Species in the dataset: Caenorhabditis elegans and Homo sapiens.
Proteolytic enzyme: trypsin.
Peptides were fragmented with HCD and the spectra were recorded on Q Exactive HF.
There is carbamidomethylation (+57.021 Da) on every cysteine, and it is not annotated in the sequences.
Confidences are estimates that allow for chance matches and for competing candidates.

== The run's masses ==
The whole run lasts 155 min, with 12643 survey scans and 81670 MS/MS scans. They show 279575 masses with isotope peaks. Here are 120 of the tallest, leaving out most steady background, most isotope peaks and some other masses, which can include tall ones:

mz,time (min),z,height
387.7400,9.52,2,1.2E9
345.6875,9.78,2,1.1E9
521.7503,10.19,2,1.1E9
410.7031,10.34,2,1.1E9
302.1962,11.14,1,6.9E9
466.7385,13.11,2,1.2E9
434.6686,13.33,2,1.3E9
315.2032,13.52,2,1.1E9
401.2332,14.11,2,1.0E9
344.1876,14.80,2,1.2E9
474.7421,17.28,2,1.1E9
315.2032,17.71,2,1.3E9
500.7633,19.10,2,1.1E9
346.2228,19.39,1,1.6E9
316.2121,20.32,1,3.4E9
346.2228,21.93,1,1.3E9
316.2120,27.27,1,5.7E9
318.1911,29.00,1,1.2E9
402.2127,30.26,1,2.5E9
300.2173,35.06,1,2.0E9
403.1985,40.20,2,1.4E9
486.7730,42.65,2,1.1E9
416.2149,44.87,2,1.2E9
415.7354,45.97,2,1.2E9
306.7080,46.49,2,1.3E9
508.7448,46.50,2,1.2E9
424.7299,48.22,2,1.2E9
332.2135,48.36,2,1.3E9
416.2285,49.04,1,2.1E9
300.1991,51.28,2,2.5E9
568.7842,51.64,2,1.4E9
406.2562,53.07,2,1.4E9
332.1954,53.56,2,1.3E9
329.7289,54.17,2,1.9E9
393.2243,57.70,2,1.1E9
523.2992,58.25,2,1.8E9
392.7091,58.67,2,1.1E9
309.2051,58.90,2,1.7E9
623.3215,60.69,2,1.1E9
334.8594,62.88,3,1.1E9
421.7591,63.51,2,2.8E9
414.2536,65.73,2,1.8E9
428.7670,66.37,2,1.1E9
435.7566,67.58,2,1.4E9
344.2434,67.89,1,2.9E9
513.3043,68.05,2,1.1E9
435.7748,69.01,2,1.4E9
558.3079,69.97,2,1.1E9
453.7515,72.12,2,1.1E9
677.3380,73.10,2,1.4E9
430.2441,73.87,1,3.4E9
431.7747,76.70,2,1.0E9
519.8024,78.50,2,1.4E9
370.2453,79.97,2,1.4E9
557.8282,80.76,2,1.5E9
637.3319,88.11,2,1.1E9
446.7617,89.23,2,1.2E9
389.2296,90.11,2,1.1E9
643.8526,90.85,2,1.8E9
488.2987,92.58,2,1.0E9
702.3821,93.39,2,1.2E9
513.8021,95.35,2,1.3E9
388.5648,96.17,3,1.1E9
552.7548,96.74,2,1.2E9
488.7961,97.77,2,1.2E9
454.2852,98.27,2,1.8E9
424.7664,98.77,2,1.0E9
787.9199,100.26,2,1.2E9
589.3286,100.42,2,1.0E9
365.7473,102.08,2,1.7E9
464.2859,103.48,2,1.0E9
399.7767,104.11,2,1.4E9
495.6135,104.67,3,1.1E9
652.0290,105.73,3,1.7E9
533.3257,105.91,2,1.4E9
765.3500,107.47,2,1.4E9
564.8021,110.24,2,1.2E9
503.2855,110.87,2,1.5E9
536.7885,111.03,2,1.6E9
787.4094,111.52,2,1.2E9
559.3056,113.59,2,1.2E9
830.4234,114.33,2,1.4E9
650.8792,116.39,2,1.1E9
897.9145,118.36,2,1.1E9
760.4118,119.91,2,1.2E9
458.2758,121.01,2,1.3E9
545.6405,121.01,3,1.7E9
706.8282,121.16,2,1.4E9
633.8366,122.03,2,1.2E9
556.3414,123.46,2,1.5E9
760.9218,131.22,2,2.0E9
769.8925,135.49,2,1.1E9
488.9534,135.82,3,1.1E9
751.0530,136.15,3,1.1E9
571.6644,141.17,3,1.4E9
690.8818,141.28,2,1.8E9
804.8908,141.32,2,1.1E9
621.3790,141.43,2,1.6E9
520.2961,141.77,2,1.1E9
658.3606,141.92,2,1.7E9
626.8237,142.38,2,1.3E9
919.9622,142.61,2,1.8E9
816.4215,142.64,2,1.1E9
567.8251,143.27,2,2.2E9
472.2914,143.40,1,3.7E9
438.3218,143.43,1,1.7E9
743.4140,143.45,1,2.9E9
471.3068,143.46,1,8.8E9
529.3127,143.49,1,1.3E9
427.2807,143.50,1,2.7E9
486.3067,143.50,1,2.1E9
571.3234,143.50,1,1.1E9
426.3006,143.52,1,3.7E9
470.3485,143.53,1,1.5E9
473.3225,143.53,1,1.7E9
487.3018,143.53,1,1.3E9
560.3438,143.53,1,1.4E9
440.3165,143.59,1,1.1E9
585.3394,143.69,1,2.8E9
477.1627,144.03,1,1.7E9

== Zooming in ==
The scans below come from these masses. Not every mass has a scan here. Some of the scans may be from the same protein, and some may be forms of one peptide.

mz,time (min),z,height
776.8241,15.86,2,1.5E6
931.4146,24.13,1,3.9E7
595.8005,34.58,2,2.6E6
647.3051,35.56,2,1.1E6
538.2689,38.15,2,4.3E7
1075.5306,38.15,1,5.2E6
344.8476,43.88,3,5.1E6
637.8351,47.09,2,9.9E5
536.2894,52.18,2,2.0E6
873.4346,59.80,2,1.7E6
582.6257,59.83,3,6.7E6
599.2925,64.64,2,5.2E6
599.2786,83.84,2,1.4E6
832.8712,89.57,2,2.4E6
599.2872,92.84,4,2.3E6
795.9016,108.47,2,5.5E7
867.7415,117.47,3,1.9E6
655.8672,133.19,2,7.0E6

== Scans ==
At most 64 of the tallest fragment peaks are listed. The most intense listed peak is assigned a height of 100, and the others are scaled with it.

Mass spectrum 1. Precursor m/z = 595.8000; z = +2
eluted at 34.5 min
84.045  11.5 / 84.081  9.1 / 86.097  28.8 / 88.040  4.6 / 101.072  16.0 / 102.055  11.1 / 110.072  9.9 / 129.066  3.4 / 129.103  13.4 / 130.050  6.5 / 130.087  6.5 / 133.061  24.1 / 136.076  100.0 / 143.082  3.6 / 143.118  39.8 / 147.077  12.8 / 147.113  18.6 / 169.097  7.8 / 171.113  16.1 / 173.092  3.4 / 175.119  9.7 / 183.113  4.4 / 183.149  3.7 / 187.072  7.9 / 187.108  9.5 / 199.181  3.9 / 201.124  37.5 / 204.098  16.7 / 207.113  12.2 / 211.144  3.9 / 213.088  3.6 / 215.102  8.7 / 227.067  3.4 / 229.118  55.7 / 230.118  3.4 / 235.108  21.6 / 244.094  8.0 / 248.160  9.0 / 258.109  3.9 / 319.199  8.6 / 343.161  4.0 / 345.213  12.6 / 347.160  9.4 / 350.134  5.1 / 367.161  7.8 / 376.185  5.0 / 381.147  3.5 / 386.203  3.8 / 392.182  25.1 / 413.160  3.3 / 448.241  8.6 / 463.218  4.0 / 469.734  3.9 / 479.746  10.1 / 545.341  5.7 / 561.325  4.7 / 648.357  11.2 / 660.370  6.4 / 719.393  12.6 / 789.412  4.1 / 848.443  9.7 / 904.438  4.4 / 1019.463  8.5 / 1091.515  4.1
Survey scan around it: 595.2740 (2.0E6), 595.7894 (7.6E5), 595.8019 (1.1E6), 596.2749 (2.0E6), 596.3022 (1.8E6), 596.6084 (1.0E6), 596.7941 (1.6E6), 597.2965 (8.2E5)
Peptide call: VDQEASIEATK 99%
Annotated peaks: immonium E-H2O (84.045); immonium K-NH3 (84.081); immonium L/I (86.097); immonium D (88.040); immonium Q (101.072); immonium E (102.055); y1-H2O (129.103); y1-NH3 (130.087); y1 (147.113); a2 (187.108); b2 (215.102); y2 (248.160); y3 (319.199); b3 (343.161); y4 (448.241); y9-H2O^2 (479.746); y5 (561.325); y6 (648.357); y7 (719.393); y8 (848.443); y10 (1091.515)

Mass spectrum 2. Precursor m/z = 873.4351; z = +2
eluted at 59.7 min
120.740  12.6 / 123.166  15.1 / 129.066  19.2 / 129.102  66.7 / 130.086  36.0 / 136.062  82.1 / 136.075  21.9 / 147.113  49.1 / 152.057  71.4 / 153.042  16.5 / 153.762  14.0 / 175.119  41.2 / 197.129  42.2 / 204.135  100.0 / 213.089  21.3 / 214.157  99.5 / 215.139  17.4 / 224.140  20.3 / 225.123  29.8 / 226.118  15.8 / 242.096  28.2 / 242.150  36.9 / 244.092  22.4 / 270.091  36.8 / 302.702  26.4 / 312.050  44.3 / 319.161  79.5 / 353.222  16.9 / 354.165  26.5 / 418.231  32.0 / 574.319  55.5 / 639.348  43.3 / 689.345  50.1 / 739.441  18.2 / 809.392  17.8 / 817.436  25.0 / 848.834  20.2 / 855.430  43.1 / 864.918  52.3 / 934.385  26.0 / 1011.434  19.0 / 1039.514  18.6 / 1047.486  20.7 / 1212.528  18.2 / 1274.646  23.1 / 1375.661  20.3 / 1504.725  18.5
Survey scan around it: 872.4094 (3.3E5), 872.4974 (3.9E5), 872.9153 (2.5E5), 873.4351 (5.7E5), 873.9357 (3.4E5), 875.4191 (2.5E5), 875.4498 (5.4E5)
Peptide call: QIETNLDDKN(deam)GVVDGK 99%
Annotated peaks: y1-H2O (129.102); y1-NH3 (130.086); y1 (147.113); y2 (204.135); a2 (214.157); b2-H2O (224.140); b2-NH3 (225.123); b2 (242.150); y3 (319.161); b3-NH3 (354.165); y4 (418.231); y6 (574.319); y7 (689.345); y15^2 (809.392); y8 (817.436); prec-NH3^2 (864.918); b9-H2O (1039.514); y10 (1047.486); b11-NH3 (1212.528); y12 (1274.646); y13 (1375.661); y14 (1504.725)

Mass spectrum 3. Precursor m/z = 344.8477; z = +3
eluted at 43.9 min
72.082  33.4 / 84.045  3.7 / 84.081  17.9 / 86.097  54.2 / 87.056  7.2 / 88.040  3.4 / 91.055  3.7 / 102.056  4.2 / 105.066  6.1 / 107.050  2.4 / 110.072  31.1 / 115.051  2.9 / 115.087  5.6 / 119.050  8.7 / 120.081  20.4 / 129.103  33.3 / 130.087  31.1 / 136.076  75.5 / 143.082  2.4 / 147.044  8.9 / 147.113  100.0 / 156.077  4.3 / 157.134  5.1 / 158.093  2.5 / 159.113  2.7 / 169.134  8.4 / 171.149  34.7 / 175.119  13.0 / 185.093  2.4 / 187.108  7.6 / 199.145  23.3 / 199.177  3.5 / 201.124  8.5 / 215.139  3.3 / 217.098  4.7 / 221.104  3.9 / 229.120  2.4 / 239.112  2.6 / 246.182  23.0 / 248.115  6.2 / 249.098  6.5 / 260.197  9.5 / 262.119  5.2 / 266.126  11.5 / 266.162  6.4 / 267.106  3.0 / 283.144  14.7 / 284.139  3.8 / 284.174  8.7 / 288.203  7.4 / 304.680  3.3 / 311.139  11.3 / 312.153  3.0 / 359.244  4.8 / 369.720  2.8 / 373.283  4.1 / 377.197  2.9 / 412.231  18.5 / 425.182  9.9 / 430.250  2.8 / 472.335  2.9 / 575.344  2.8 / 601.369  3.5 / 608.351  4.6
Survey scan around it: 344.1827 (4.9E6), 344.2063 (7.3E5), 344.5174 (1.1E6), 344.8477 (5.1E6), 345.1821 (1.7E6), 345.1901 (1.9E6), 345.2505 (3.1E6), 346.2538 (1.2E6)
Peptide call: YFNPVGAHK 99%
Annotated peaks: immonium V (72.082); immonium K-NH3 (84.081); immonium N (87.056); immonium H (110.072); immonium F (120.081); y1-H2O (129.103); y1-NH3 (130.087); immonium Y (136.076); y1 (147.113); int FN (262.119); int GAH (266.126); y2-H2O (266.162); a2 (283.144); y2 (284.174); y6^2 (304.680); b2 (311.139); y4 (412.231); b3 (425.182); y6 (608.351)

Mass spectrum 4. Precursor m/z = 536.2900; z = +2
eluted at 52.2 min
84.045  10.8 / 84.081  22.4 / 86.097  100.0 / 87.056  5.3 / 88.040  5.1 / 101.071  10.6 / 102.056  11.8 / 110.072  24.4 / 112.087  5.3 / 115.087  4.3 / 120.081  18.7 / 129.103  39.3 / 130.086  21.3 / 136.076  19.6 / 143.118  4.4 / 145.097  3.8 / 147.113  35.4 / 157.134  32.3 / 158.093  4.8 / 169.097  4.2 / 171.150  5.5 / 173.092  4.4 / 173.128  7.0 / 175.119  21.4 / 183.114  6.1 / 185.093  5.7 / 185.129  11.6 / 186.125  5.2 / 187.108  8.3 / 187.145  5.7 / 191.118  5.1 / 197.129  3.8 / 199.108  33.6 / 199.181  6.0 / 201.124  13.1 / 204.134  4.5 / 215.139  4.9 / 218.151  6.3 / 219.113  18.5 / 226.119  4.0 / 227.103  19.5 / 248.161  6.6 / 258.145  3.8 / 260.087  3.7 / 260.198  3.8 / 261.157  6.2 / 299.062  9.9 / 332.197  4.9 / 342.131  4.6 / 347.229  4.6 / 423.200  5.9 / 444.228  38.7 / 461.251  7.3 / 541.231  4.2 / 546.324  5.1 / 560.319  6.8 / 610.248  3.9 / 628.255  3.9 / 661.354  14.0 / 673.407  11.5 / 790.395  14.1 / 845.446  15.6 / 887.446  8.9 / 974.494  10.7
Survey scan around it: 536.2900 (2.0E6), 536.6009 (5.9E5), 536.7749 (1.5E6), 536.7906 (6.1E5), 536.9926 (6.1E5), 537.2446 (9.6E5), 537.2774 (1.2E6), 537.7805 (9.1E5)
Peptide call: ALPEDAQSIK 98%
Annotated peaks: immonium E-H2O (84.045); immonium K-NH3 (84.081); immonium L/I (86.097); immonium D (88.040); immonium Q (101.071); immonium E (102.056); y1-H2O (129.103); y1-NH3 (130.086); y1 (147.113); a2 (157.134); b2 (185.129); y2 (260.198); int PED (342.131); y3 (347.229); y8^2 (444.228); y5 (546.324); int PEDAQS (628.255); y6 (661.354); y7 (790.395); y8 (887.446)

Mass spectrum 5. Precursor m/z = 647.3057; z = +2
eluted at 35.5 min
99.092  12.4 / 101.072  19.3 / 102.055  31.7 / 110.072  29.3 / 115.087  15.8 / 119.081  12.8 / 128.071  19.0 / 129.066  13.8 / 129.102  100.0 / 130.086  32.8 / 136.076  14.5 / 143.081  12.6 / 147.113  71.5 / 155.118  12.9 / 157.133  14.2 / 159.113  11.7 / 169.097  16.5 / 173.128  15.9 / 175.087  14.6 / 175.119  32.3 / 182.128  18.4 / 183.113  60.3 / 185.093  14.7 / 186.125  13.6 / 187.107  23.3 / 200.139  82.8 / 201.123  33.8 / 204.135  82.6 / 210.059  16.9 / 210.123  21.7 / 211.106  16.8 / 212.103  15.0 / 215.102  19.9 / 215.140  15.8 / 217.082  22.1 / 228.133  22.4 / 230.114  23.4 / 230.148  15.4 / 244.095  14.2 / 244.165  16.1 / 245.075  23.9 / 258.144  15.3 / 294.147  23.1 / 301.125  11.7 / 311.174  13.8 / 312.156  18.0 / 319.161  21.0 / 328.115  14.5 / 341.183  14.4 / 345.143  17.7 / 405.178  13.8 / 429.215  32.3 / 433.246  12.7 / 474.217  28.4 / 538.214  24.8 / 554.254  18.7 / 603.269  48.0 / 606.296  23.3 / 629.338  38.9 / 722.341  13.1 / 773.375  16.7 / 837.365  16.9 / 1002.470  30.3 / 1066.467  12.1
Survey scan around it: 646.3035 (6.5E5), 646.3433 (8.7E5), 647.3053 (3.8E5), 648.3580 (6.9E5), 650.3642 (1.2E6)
Peptide call: QVTQDAIDEM(ox)K 99%
Annotated peaks: a1 (101.072); immonium E (102.055); y1-H2O (129.102); y1-NH3 (130.086); y1 (147.113); a2 (200.139); b2-H2O (210.123); b2-NH3 (211.106); b2 (228.133); y2-CH4SO (230.148); y2 (294.147); b3-H2O (311.174); b3-NH3 (312.156); y3-H2O (405.178); y4-CH4SO (474.217); y4 (538.214); b5-H2O (554.254); y6 (722.341); y7 (837.365); y9-CH4SO (1002.470); y9 (1066.467)

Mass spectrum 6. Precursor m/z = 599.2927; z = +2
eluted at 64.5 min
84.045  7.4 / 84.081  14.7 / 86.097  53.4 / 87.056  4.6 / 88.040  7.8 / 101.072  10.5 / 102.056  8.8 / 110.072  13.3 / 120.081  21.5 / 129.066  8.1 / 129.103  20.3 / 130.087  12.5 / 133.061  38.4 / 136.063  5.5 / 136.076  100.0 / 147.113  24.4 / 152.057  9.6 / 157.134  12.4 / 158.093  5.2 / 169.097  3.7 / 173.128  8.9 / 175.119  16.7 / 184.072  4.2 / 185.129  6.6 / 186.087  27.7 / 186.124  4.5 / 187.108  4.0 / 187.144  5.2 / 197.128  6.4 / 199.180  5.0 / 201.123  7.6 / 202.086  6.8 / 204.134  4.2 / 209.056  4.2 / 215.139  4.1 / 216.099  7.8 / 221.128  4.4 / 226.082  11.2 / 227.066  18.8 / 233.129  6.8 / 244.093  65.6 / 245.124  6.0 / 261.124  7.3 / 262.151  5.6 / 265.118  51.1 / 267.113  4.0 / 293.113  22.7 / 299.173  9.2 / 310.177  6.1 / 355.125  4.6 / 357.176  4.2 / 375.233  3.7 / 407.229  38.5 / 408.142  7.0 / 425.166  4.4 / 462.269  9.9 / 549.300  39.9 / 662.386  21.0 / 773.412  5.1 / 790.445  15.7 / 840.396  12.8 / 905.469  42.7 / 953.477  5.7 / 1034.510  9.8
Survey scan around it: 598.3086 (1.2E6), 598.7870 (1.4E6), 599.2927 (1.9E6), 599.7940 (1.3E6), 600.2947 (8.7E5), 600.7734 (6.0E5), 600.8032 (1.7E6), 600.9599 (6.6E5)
Peptide call: DQIGSSAMPYK picked at isotope +1 90%
Annotated peaks: immonium Q-NH3 (84.045); immonium K-NH3 (84.081); immonium L/I (86.097); a1 (88.040); immonium Q (101.072); y1-H2O (129.103); y1-NH3 (130.087); immonium Y (136.076); y1 (147.113); a2 (216.099); b2-H2O (226.082); b2-NH3 (227.066); b2 (244.093); int QIG (299.173); y2 (310.177); b3 (357.176); y3 (407.229); y8 (840.396); y9 (953.477)

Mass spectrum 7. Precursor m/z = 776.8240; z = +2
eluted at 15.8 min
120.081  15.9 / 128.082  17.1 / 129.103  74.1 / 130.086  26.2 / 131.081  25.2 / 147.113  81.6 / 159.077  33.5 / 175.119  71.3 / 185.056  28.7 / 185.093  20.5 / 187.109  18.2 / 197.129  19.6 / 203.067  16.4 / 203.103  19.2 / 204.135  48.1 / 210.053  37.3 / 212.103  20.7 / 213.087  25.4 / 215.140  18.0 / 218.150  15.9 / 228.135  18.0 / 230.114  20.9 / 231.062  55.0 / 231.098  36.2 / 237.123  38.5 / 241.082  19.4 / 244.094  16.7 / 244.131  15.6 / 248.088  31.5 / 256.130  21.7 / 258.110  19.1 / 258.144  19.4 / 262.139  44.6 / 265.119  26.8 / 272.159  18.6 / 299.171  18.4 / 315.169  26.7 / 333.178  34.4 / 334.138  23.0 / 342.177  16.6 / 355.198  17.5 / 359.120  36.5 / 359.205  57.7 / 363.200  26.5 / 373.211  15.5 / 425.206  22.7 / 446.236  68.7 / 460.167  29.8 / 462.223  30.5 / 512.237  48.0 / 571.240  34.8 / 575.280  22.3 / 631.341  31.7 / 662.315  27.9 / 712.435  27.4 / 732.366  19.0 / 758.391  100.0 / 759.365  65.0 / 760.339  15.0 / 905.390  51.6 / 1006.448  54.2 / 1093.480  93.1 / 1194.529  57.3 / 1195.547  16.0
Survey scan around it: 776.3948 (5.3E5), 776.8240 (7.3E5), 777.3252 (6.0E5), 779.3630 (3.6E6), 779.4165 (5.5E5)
Peptide call: DDQTSTENSESPSR 99%
Annotated peaks: y1 (175.119); a2 (203.067); b2 (231.062); y3-NH3 (342.177); b3 (359.120); y3 (359.205); y4 (446.236); b4 (460.167); y5 (575.280); y6 (662.315); y8 (905.390); y9 (1006.448); y10 (1093.480); y11 (1194.529)

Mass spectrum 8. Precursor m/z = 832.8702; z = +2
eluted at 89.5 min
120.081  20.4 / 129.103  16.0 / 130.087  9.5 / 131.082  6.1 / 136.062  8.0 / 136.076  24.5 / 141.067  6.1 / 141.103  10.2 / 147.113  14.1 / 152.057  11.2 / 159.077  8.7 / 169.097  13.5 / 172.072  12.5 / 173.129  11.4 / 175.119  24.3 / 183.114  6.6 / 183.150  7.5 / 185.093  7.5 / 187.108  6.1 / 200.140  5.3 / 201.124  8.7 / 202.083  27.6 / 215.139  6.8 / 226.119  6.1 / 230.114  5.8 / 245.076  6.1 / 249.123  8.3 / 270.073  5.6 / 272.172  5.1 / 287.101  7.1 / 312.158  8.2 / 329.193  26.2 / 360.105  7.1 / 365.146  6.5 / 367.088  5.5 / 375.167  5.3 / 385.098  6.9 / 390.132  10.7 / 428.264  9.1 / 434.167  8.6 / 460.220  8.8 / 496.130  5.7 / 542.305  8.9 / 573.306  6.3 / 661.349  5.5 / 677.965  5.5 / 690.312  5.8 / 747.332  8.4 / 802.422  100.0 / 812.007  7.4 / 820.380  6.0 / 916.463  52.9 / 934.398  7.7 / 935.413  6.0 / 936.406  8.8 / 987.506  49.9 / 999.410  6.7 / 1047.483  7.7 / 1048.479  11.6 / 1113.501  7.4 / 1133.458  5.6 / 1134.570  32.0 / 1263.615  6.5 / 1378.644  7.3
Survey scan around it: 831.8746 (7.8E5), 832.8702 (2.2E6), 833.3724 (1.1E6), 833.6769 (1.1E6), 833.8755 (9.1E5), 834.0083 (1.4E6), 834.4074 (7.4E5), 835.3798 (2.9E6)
Peptide call: GNDDEFANPYNVGPR 99%
Annotated peaks: immonium F (120.081); immonium Y (136.076); b2 (172.072); y1 (175.119); int DE (245.076); b3-NH3 (270.073); y2 (272.172); b3 (287.101); y3 (329.193); int DDE (360.105); int NPY (375.167); b4-NH3 (385.098); y4 (428.264); y5 (542.305); y13^2 (747.332); y7 (802.422); y8 (916.463); y9 (987.506); y10 (1134.570); y11 (1263.615); y12 (1378.644)

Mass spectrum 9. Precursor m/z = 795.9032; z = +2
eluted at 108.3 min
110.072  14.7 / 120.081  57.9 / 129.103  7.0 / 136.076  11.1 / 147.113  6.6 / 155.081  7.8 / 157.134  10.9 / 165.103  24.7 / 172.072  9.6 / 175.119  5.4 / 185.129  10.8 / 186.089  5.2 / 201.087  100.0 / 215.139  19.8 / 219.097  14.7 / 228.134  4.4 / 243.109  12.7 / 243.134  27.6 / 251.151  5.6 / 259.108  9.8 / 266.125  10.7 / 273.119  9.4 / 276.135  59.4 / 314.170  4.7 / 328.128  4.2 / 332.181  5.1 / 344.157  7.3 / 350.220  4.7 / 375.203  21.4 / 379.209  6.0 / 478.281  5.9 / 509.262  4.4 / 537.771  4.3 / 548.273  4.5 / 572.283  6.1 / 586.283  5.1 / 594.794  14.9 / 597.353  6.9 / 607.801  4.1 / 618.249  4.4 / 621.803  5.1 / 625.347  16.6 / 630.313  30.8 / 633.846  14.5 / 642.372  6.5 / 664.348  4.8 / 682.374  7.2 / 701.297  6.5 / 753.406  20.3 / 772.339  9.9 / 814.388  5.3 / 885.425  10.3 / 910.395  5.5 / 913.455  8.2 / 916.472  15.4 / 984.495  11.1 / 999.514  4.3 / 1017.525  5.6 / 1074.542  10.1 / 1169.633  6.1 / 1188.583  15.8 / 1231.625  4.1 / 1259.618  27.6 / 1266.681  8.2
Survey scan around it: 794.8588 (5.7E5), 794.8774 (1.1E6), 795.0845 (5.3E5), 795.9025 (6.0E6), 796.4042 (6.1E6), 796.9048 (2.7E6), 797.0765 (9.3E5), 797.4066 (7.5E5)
Peptide call: FQVLHQYTGNALEA 99%
Annotated peaks: immonium H (110.072); immonium F (120.081); immonium Y (136.076); int AL-CO (157.134); int GN (172.072); int AL (185.129); int NA (186.089); y2-H2O (201.087); int LE-CO (215.139); y2 (219.097); int QV (228.134); int GNA (243.109); int LE (243.134); int LH (251.151); b2-NH3 (259.108); int HQ (266.125); int TGN (273.119); b2 (276.135); y3-H2O (314.170); y3 (332.181); int TGNA (344.157); int VLH (350.220); b3 (375.203); int LHQ (379.209); int QVLH (478.281); b8^2 (509.262); b9^2 (537.771); b10-NH3^2 (586.283); b10^2 (594.794); a5 (597.353); b11-NH3^2 (621.803); b5 (625.347); b11^2 (630.313); b6 (753.406); b7 (916.472); b8-H2O (999.514); b8 (1017.525); b9 (1074.542); b10 (1188.583); a11 (1231.625); b11 (1259.618)

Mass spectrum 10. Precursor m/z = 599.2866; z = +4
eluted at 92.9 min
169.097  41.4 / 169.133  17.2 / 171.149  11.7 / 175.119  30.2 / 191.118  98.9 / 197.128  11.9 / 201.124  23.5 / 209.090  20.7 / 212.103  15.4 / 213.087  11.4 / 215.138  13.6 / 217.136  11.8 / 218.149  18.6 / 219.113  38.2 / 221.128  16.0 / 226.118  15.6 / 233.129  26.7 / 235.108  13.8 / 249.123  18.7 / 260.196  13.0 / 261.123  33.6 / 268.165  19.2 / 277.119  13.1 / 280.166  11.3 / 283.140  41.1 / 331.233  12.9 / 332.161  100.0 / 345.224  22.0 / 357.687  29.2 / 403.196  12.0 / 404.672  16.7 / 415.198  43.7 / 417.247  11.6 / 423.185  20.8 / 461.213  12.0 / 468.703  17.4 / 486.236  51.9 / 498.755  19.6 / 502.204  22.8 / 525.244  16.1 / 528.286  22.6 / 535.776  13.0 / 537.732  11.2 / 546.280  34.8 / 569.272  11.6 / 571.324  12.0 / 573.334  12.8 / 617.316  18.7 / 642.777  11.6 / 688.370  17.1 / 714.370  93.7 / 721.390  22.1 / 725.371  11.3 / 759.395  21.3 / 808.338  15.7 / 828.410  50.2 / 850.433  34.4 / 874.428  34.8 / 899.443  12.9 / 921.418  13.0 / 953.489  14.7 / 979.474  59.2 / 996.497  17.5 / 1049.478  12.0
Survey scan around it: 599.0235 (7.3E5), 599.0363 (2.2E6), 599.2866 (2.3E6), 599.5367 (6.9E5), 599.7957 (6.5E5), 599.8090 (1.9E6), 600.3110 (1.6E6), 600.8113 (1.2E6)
Peptide call: LPNAHCLDQFSNPANPAAHYR picked at isotope +1 85%
Annotated peaks: y1 (175.119); int PNA (283.140); y6^2 (357.687); b8^2 (461.213); y9^2 (498.755); b9^2 (525.244); y4 (546.280); y5 (617.316); y6 (714.370); y7 (828.410); y8 (899.443); b8 (921.418); y9-NH3 (979.474); y9 (996.497); b9 (1049.478)

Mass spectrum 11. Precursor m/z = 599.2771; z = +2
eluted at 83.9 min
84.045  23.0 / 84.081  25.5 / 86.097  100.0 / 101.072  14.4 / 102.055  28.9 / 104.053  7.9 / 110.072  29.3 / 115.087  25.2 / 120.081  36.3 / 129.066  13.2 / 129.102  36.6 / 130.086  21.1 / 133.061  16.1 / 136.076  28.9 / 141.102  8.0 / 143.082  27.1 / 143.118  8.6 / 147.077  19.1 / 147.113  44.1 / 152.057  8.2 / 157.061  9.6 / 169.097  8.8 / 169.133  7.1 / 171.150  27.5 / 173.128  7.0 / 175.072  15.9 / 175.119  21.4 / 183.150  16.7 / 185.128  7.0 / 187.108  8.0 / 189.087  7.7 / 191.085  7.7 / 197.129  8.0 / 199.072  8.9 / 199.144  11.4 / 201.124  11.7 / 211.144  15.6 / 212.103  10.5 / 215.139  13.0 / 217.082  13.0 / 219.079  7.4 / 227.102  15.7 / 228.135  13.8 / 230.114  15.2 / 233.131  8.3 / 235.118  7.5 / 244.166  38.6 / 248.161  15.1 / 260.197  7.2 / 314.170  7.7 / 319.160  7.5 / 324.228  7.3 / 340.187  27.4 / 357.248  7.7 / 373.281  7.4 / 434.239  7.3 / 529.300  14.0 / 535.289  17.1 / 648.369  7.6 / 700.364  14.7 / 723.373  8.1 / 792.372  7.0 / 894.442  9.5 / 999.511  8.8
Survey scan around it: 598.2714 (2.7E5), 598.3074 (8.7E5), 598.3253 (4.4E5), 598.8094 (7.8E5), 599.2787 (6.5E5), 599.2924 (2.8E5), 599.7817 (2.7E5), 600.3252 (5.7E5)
Peptide call: SSEDMITWTK 99%
Annotated peaks: immonium E-H2O (84.045); immonium K-NH3 (84.081); immonium L/I (86.097); immonium E (102.055); immonium M (104.053); y1-H2O (129.102); y1-NH3 (130.086); a2 (147.077); y1 (147.113); b2-H2O (157.061); b2 (175.072); y2 (248.161); y3 (434.239); y4 (535.289); y5 (648.369); y7 (894.442)

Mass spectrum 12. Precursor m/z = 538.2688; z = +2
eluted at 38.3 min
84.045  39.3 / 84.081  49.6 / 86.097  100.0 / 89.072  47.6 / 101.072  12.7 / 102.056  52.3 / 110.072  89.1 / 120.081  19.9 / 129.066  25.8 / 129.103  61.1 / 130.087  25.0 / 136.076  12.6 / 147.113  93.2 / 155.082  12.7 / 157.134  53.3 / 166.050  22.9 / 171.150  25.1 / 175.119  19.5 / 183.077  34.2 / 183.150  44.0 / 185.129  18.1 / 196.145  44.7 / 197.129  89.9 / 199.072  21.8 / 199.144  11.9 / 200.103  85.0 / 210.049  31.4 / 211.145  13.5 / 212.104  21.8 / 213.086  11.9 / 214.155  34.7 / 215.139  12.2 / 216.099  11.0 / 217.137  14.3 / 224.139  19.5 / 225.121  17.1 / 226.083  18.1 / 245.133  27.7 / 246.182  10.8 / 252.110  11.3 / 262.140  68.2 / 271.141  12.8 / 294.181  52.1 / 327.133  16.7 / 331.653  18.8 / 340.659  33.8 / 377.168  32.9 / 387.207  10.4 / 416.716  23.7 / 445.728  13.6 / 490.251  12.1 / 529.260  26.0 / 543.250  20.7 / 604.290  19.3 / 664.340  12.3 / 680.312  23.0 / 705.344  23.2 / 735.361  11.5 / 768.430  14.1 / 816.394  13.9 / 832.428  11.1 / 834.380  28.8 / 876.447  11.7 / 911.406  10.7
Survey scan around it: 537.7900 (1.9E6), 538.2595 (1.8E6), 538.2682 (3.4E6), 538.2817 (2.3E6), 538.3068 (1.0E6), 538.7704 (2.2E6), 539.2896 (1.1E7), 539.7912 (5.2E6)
Against scan 2, the neutral mass is about 670.33 Da lighter. Shared peaks include scan 2's y1. Shifted by that mass: that scan's y13 to 705.344 (y6 here), y14 to 834.380 (y7 here).
Peptide call: QIETNLDDK 99%
Annotated peaks: immonium E-H2O (84.045); immonium K-NH3 (84.081); immonium L/I (86.097); a1 (101.072); immonium E (102.056); y1-H2O (129.103); y1-NH3 (130.087); y1 (147.113); a2 (214.155); b2-H2O (224.139); b2-NH3 (225.121); y2 (262.140); y3 (377.168); y4 (490.251); prec-H2O^2 (529.260); y5 (604.290); y6 (705.344); y7 (834.380); b8-H2O (911.406)

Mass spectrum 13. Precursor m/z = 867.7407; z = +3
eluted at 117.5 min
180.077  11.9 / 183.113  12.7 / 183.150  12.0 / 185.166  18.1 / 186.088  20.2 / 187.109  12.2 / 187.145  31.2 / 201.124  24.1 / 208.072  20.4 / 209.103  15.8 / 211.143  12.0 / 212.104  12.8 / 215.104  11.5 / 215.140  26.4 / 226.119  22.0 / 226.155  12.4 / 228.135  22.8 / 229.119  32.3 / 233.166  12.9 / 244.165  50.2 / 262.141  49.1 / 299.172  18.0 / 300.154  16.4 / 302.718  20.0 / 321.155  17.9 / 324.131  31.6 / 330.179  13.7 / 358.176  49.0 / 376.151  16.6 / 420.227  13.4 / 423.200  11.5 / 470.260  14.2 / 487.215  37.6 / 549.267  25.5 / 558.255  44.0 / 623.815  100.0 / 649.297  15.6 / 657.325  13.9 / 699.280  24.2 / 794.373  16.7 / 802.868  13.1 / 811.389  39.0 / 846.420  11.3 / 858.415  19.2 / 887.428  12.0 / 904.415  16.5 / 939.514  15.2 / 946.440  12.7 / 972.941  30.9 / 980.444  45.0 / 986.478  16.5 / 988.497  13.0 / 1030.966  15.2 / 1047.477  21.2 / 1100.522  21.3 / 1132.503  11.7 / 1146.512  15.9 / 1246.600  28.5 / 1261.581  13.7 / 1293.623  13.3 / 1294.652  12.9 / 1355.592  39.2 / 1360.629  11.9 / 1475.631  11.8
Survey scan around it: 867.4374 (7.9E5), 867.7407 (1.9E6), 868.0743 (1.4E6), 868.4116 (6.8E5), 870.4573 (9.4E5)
Peptide call: (pyro)-QFVEAVHADPYDPNREQNFVDK 90%
Annotated peaks: y2 (262.141); int VEA (300.154); int HAD (324.131); a3 (330.179); b3 (358.176); int DPY (376.151); int VHAD (423.200); b4 (487.215); b5 (558.255); y10^2 (623.815); b6 (657.325); b7 (794.373); y13-NH3^2 (802.868); y13^2 (811.389); y15^2 (904.415); y16^2 (972.941); b9 (980.444); b18^2 (1047.477); y10 (1246.600); b12 (1355.592)

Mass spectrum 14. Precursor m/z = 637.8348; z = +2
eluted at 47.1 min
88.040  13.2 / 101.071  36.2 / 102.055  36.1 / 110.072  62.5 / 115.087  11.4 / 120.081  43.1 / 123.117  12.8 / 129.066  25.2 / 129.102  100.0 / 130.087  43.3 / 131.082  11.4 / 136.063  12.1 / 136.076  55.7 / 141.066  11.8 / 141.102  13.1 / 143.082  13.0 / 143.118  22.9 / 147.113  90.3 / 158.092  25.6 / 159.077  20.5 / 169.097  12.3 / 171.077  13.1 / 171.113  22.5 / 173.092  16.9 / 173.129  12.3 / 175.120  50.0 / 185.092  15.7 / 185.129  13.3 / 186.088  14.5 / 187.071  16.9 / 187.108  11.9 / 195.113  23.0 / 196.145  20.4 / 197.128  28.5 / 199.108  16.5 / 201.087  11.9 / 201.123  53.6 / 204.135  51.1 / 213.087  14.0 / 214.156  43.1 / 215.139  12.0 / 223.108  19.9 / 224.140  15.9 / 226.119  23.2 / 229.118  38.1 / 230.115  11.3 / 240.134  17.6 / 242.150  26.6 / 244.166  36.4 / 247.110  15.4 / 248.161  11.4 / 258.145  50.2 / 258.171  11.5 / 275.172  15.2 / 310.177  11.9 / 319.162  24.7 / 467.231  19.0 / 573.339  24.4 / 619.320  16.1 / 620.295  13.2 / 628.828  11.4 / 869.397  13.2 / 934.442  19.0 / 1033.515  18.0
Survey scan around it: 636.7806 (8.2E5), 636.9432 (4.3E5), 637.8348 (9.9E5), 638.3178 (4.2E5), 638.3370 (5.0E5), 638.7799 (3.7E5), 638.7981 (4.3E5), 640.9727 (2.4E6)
Peptide call: QIVTNTDDIQK 90%
Annotated peaks: immonium D (88.040); a1 (101.071); y1-H2O (129.102); y1-NH3 (130.087); y1 (147.113); a2 (214.156); b2-H2O (224.140); b2 (242.150); y2-NH3 (258.145); y2 (275.172); prec-H2O^2 (628.828); b8-H2O (869.397); y8 (934.442); y9 (1033.515)

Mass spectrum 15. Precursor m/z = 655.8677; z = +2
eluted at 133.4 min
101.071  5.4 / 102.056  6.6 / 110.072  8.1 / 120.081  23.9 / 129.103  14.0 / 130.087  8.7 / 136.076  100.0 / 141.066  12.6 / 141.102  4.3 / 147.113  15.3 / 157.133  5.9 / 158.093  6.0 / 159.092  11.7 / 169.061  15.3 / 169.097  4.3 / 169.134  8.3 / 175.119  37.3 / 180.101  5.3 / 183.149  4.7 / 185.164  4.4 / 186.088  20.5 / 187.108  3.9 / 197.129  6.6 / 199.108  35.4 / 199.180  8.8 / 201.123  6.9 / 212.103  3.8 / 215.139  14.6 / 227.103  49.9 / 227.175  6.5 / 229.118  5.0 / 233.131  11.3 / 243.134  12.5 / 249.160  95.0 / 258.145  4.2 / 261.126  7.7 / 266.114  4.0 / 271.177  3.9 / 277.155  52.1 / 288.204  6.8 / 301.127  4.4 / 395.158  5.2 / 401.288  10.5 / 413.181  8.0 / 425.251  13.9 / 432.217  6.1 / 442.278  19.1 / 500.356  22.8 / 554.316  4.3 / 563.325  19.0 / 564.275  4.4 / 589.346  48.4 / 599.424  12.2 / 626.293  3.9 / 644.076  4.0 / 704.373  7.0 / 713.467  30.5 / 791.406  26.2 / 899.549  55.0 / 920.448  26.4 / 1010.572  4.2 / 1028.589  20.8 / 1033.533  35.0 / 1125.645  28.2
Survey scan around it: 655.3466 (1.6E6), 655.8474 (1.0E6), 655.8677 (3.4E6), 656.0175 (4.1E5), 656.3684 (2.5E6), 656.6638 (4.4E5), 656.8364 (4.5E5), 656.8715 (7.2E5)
Peptide call: ANPEWNVVLLR 99%
Annotated peaks: immonium E (102.056); a2 (158.093); immonium W (159.092); b2-NH3 (169.061); y1 (175.119); b2 (186.088); b3-NH3 (266.114); y2-NH3 (271.177); y2 (288.204); b4-NH3 (395.158); y3 (401.288); int PEW (413.181); y4 (500.356); y9-H2O^2 (554.316); y9^2 (563.325); y5 (599.424); int PEWNV (626.293); y6 (713.467); y7 (899.549); y8-H2O (1010.572); y8 (1028.589); y9 (1125.645)
Further peaks fit a co-eluting peptide: YLLESDFPGIR (2+, m/z 655.35): b2 (277.155); y4 (442.278); y5 (589.346); y6 (704.373); y7 (791.406); y8 (920.448); y9 (1033.533)

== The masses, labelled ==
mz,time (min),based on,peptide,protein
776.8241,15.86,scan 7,DDQTSTENSESPSR,nos-3
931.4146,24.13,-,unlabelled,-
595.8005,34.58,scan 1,VDQEASIEATK,nos-3
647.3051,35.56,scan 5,QVTQDAIDEM(ox)K,adsl-1
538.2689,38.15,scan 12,QIETNLDDK,pud-2.1
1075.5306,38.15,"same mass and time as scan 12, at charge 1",QIETNLDDK,pud-2.1
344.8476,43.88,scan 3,YFNPVGAHK,gale-1
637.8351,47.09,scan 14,QIVTNTDDIQK,Transcription termination factor 2 (P91494)
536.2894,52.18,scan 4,ALPEDAQSIK,deb-1
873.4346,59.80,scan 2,QIETNLDDKN(deam)GVVDGK,pud-2.1
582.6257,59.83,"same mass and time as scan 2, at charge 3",QIETNLDDKN(deam)GVVDGK,pud-2.1
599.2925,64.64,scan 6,DQIGSSAMPYK picked at isotope +1,adsl-1
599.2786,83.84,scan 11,SSEDMITWTK,C48B6.2
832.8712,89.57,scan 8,GNDDEFANPYNVGPR,Transcription termination factor 2 (P91494)
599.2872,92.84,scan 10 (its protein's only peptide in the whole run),LPNAHCLDQFSNPANPAAHYR picked at isotope +1,cysl-3 (rests on one peptide)
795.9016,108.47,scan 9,FQVLHQYTGNALEA,pud-2.1
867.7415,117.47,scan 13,(pyro)-QFVEAVHADPYDPNREQNFVDK,deb-1
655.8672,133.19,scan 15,ANPEWNVVLLR,gale-1

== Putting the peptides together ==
- Scans 1 and 7: 2 peptides of Nanos-type domain-containing protein (nos-3, A0A7R9XMZ3). These scans cover residues 651-664 and 681-691 of its 888 residues.
- Scans 2, 9 and 12: 3 peptides of Up-regulated in Daf-2 domain-containing protein (pud-2.1, G5EBF3). These scans cover residues 28-41 and 80-95 of its 154 residues.
- Scans 3 and 15: 2 peptides of UDP-glucose 4-epimerase (gale-1, Q564Q1). These scans cover residues 175-194 of its 349 residues.
- Scans 4 and 13: 2 peptides of Vinculin (deb-1, P19826). These scans cover residues 393-402 and 584-605 of its 1090 residues.
- Scans 5 and 6: 2 peptides of Adenylosuccinate lyase (adsl-1, Q21774). These scans cover residues 52-62 and 281-291 of its 478 residues.
- Scans 8 and 14: 2 peptides of Transcription termination factor 2 (CELE_T23H2.3, P91494). These scans cover residues 688-698 and 709-723 of its 1001 residues.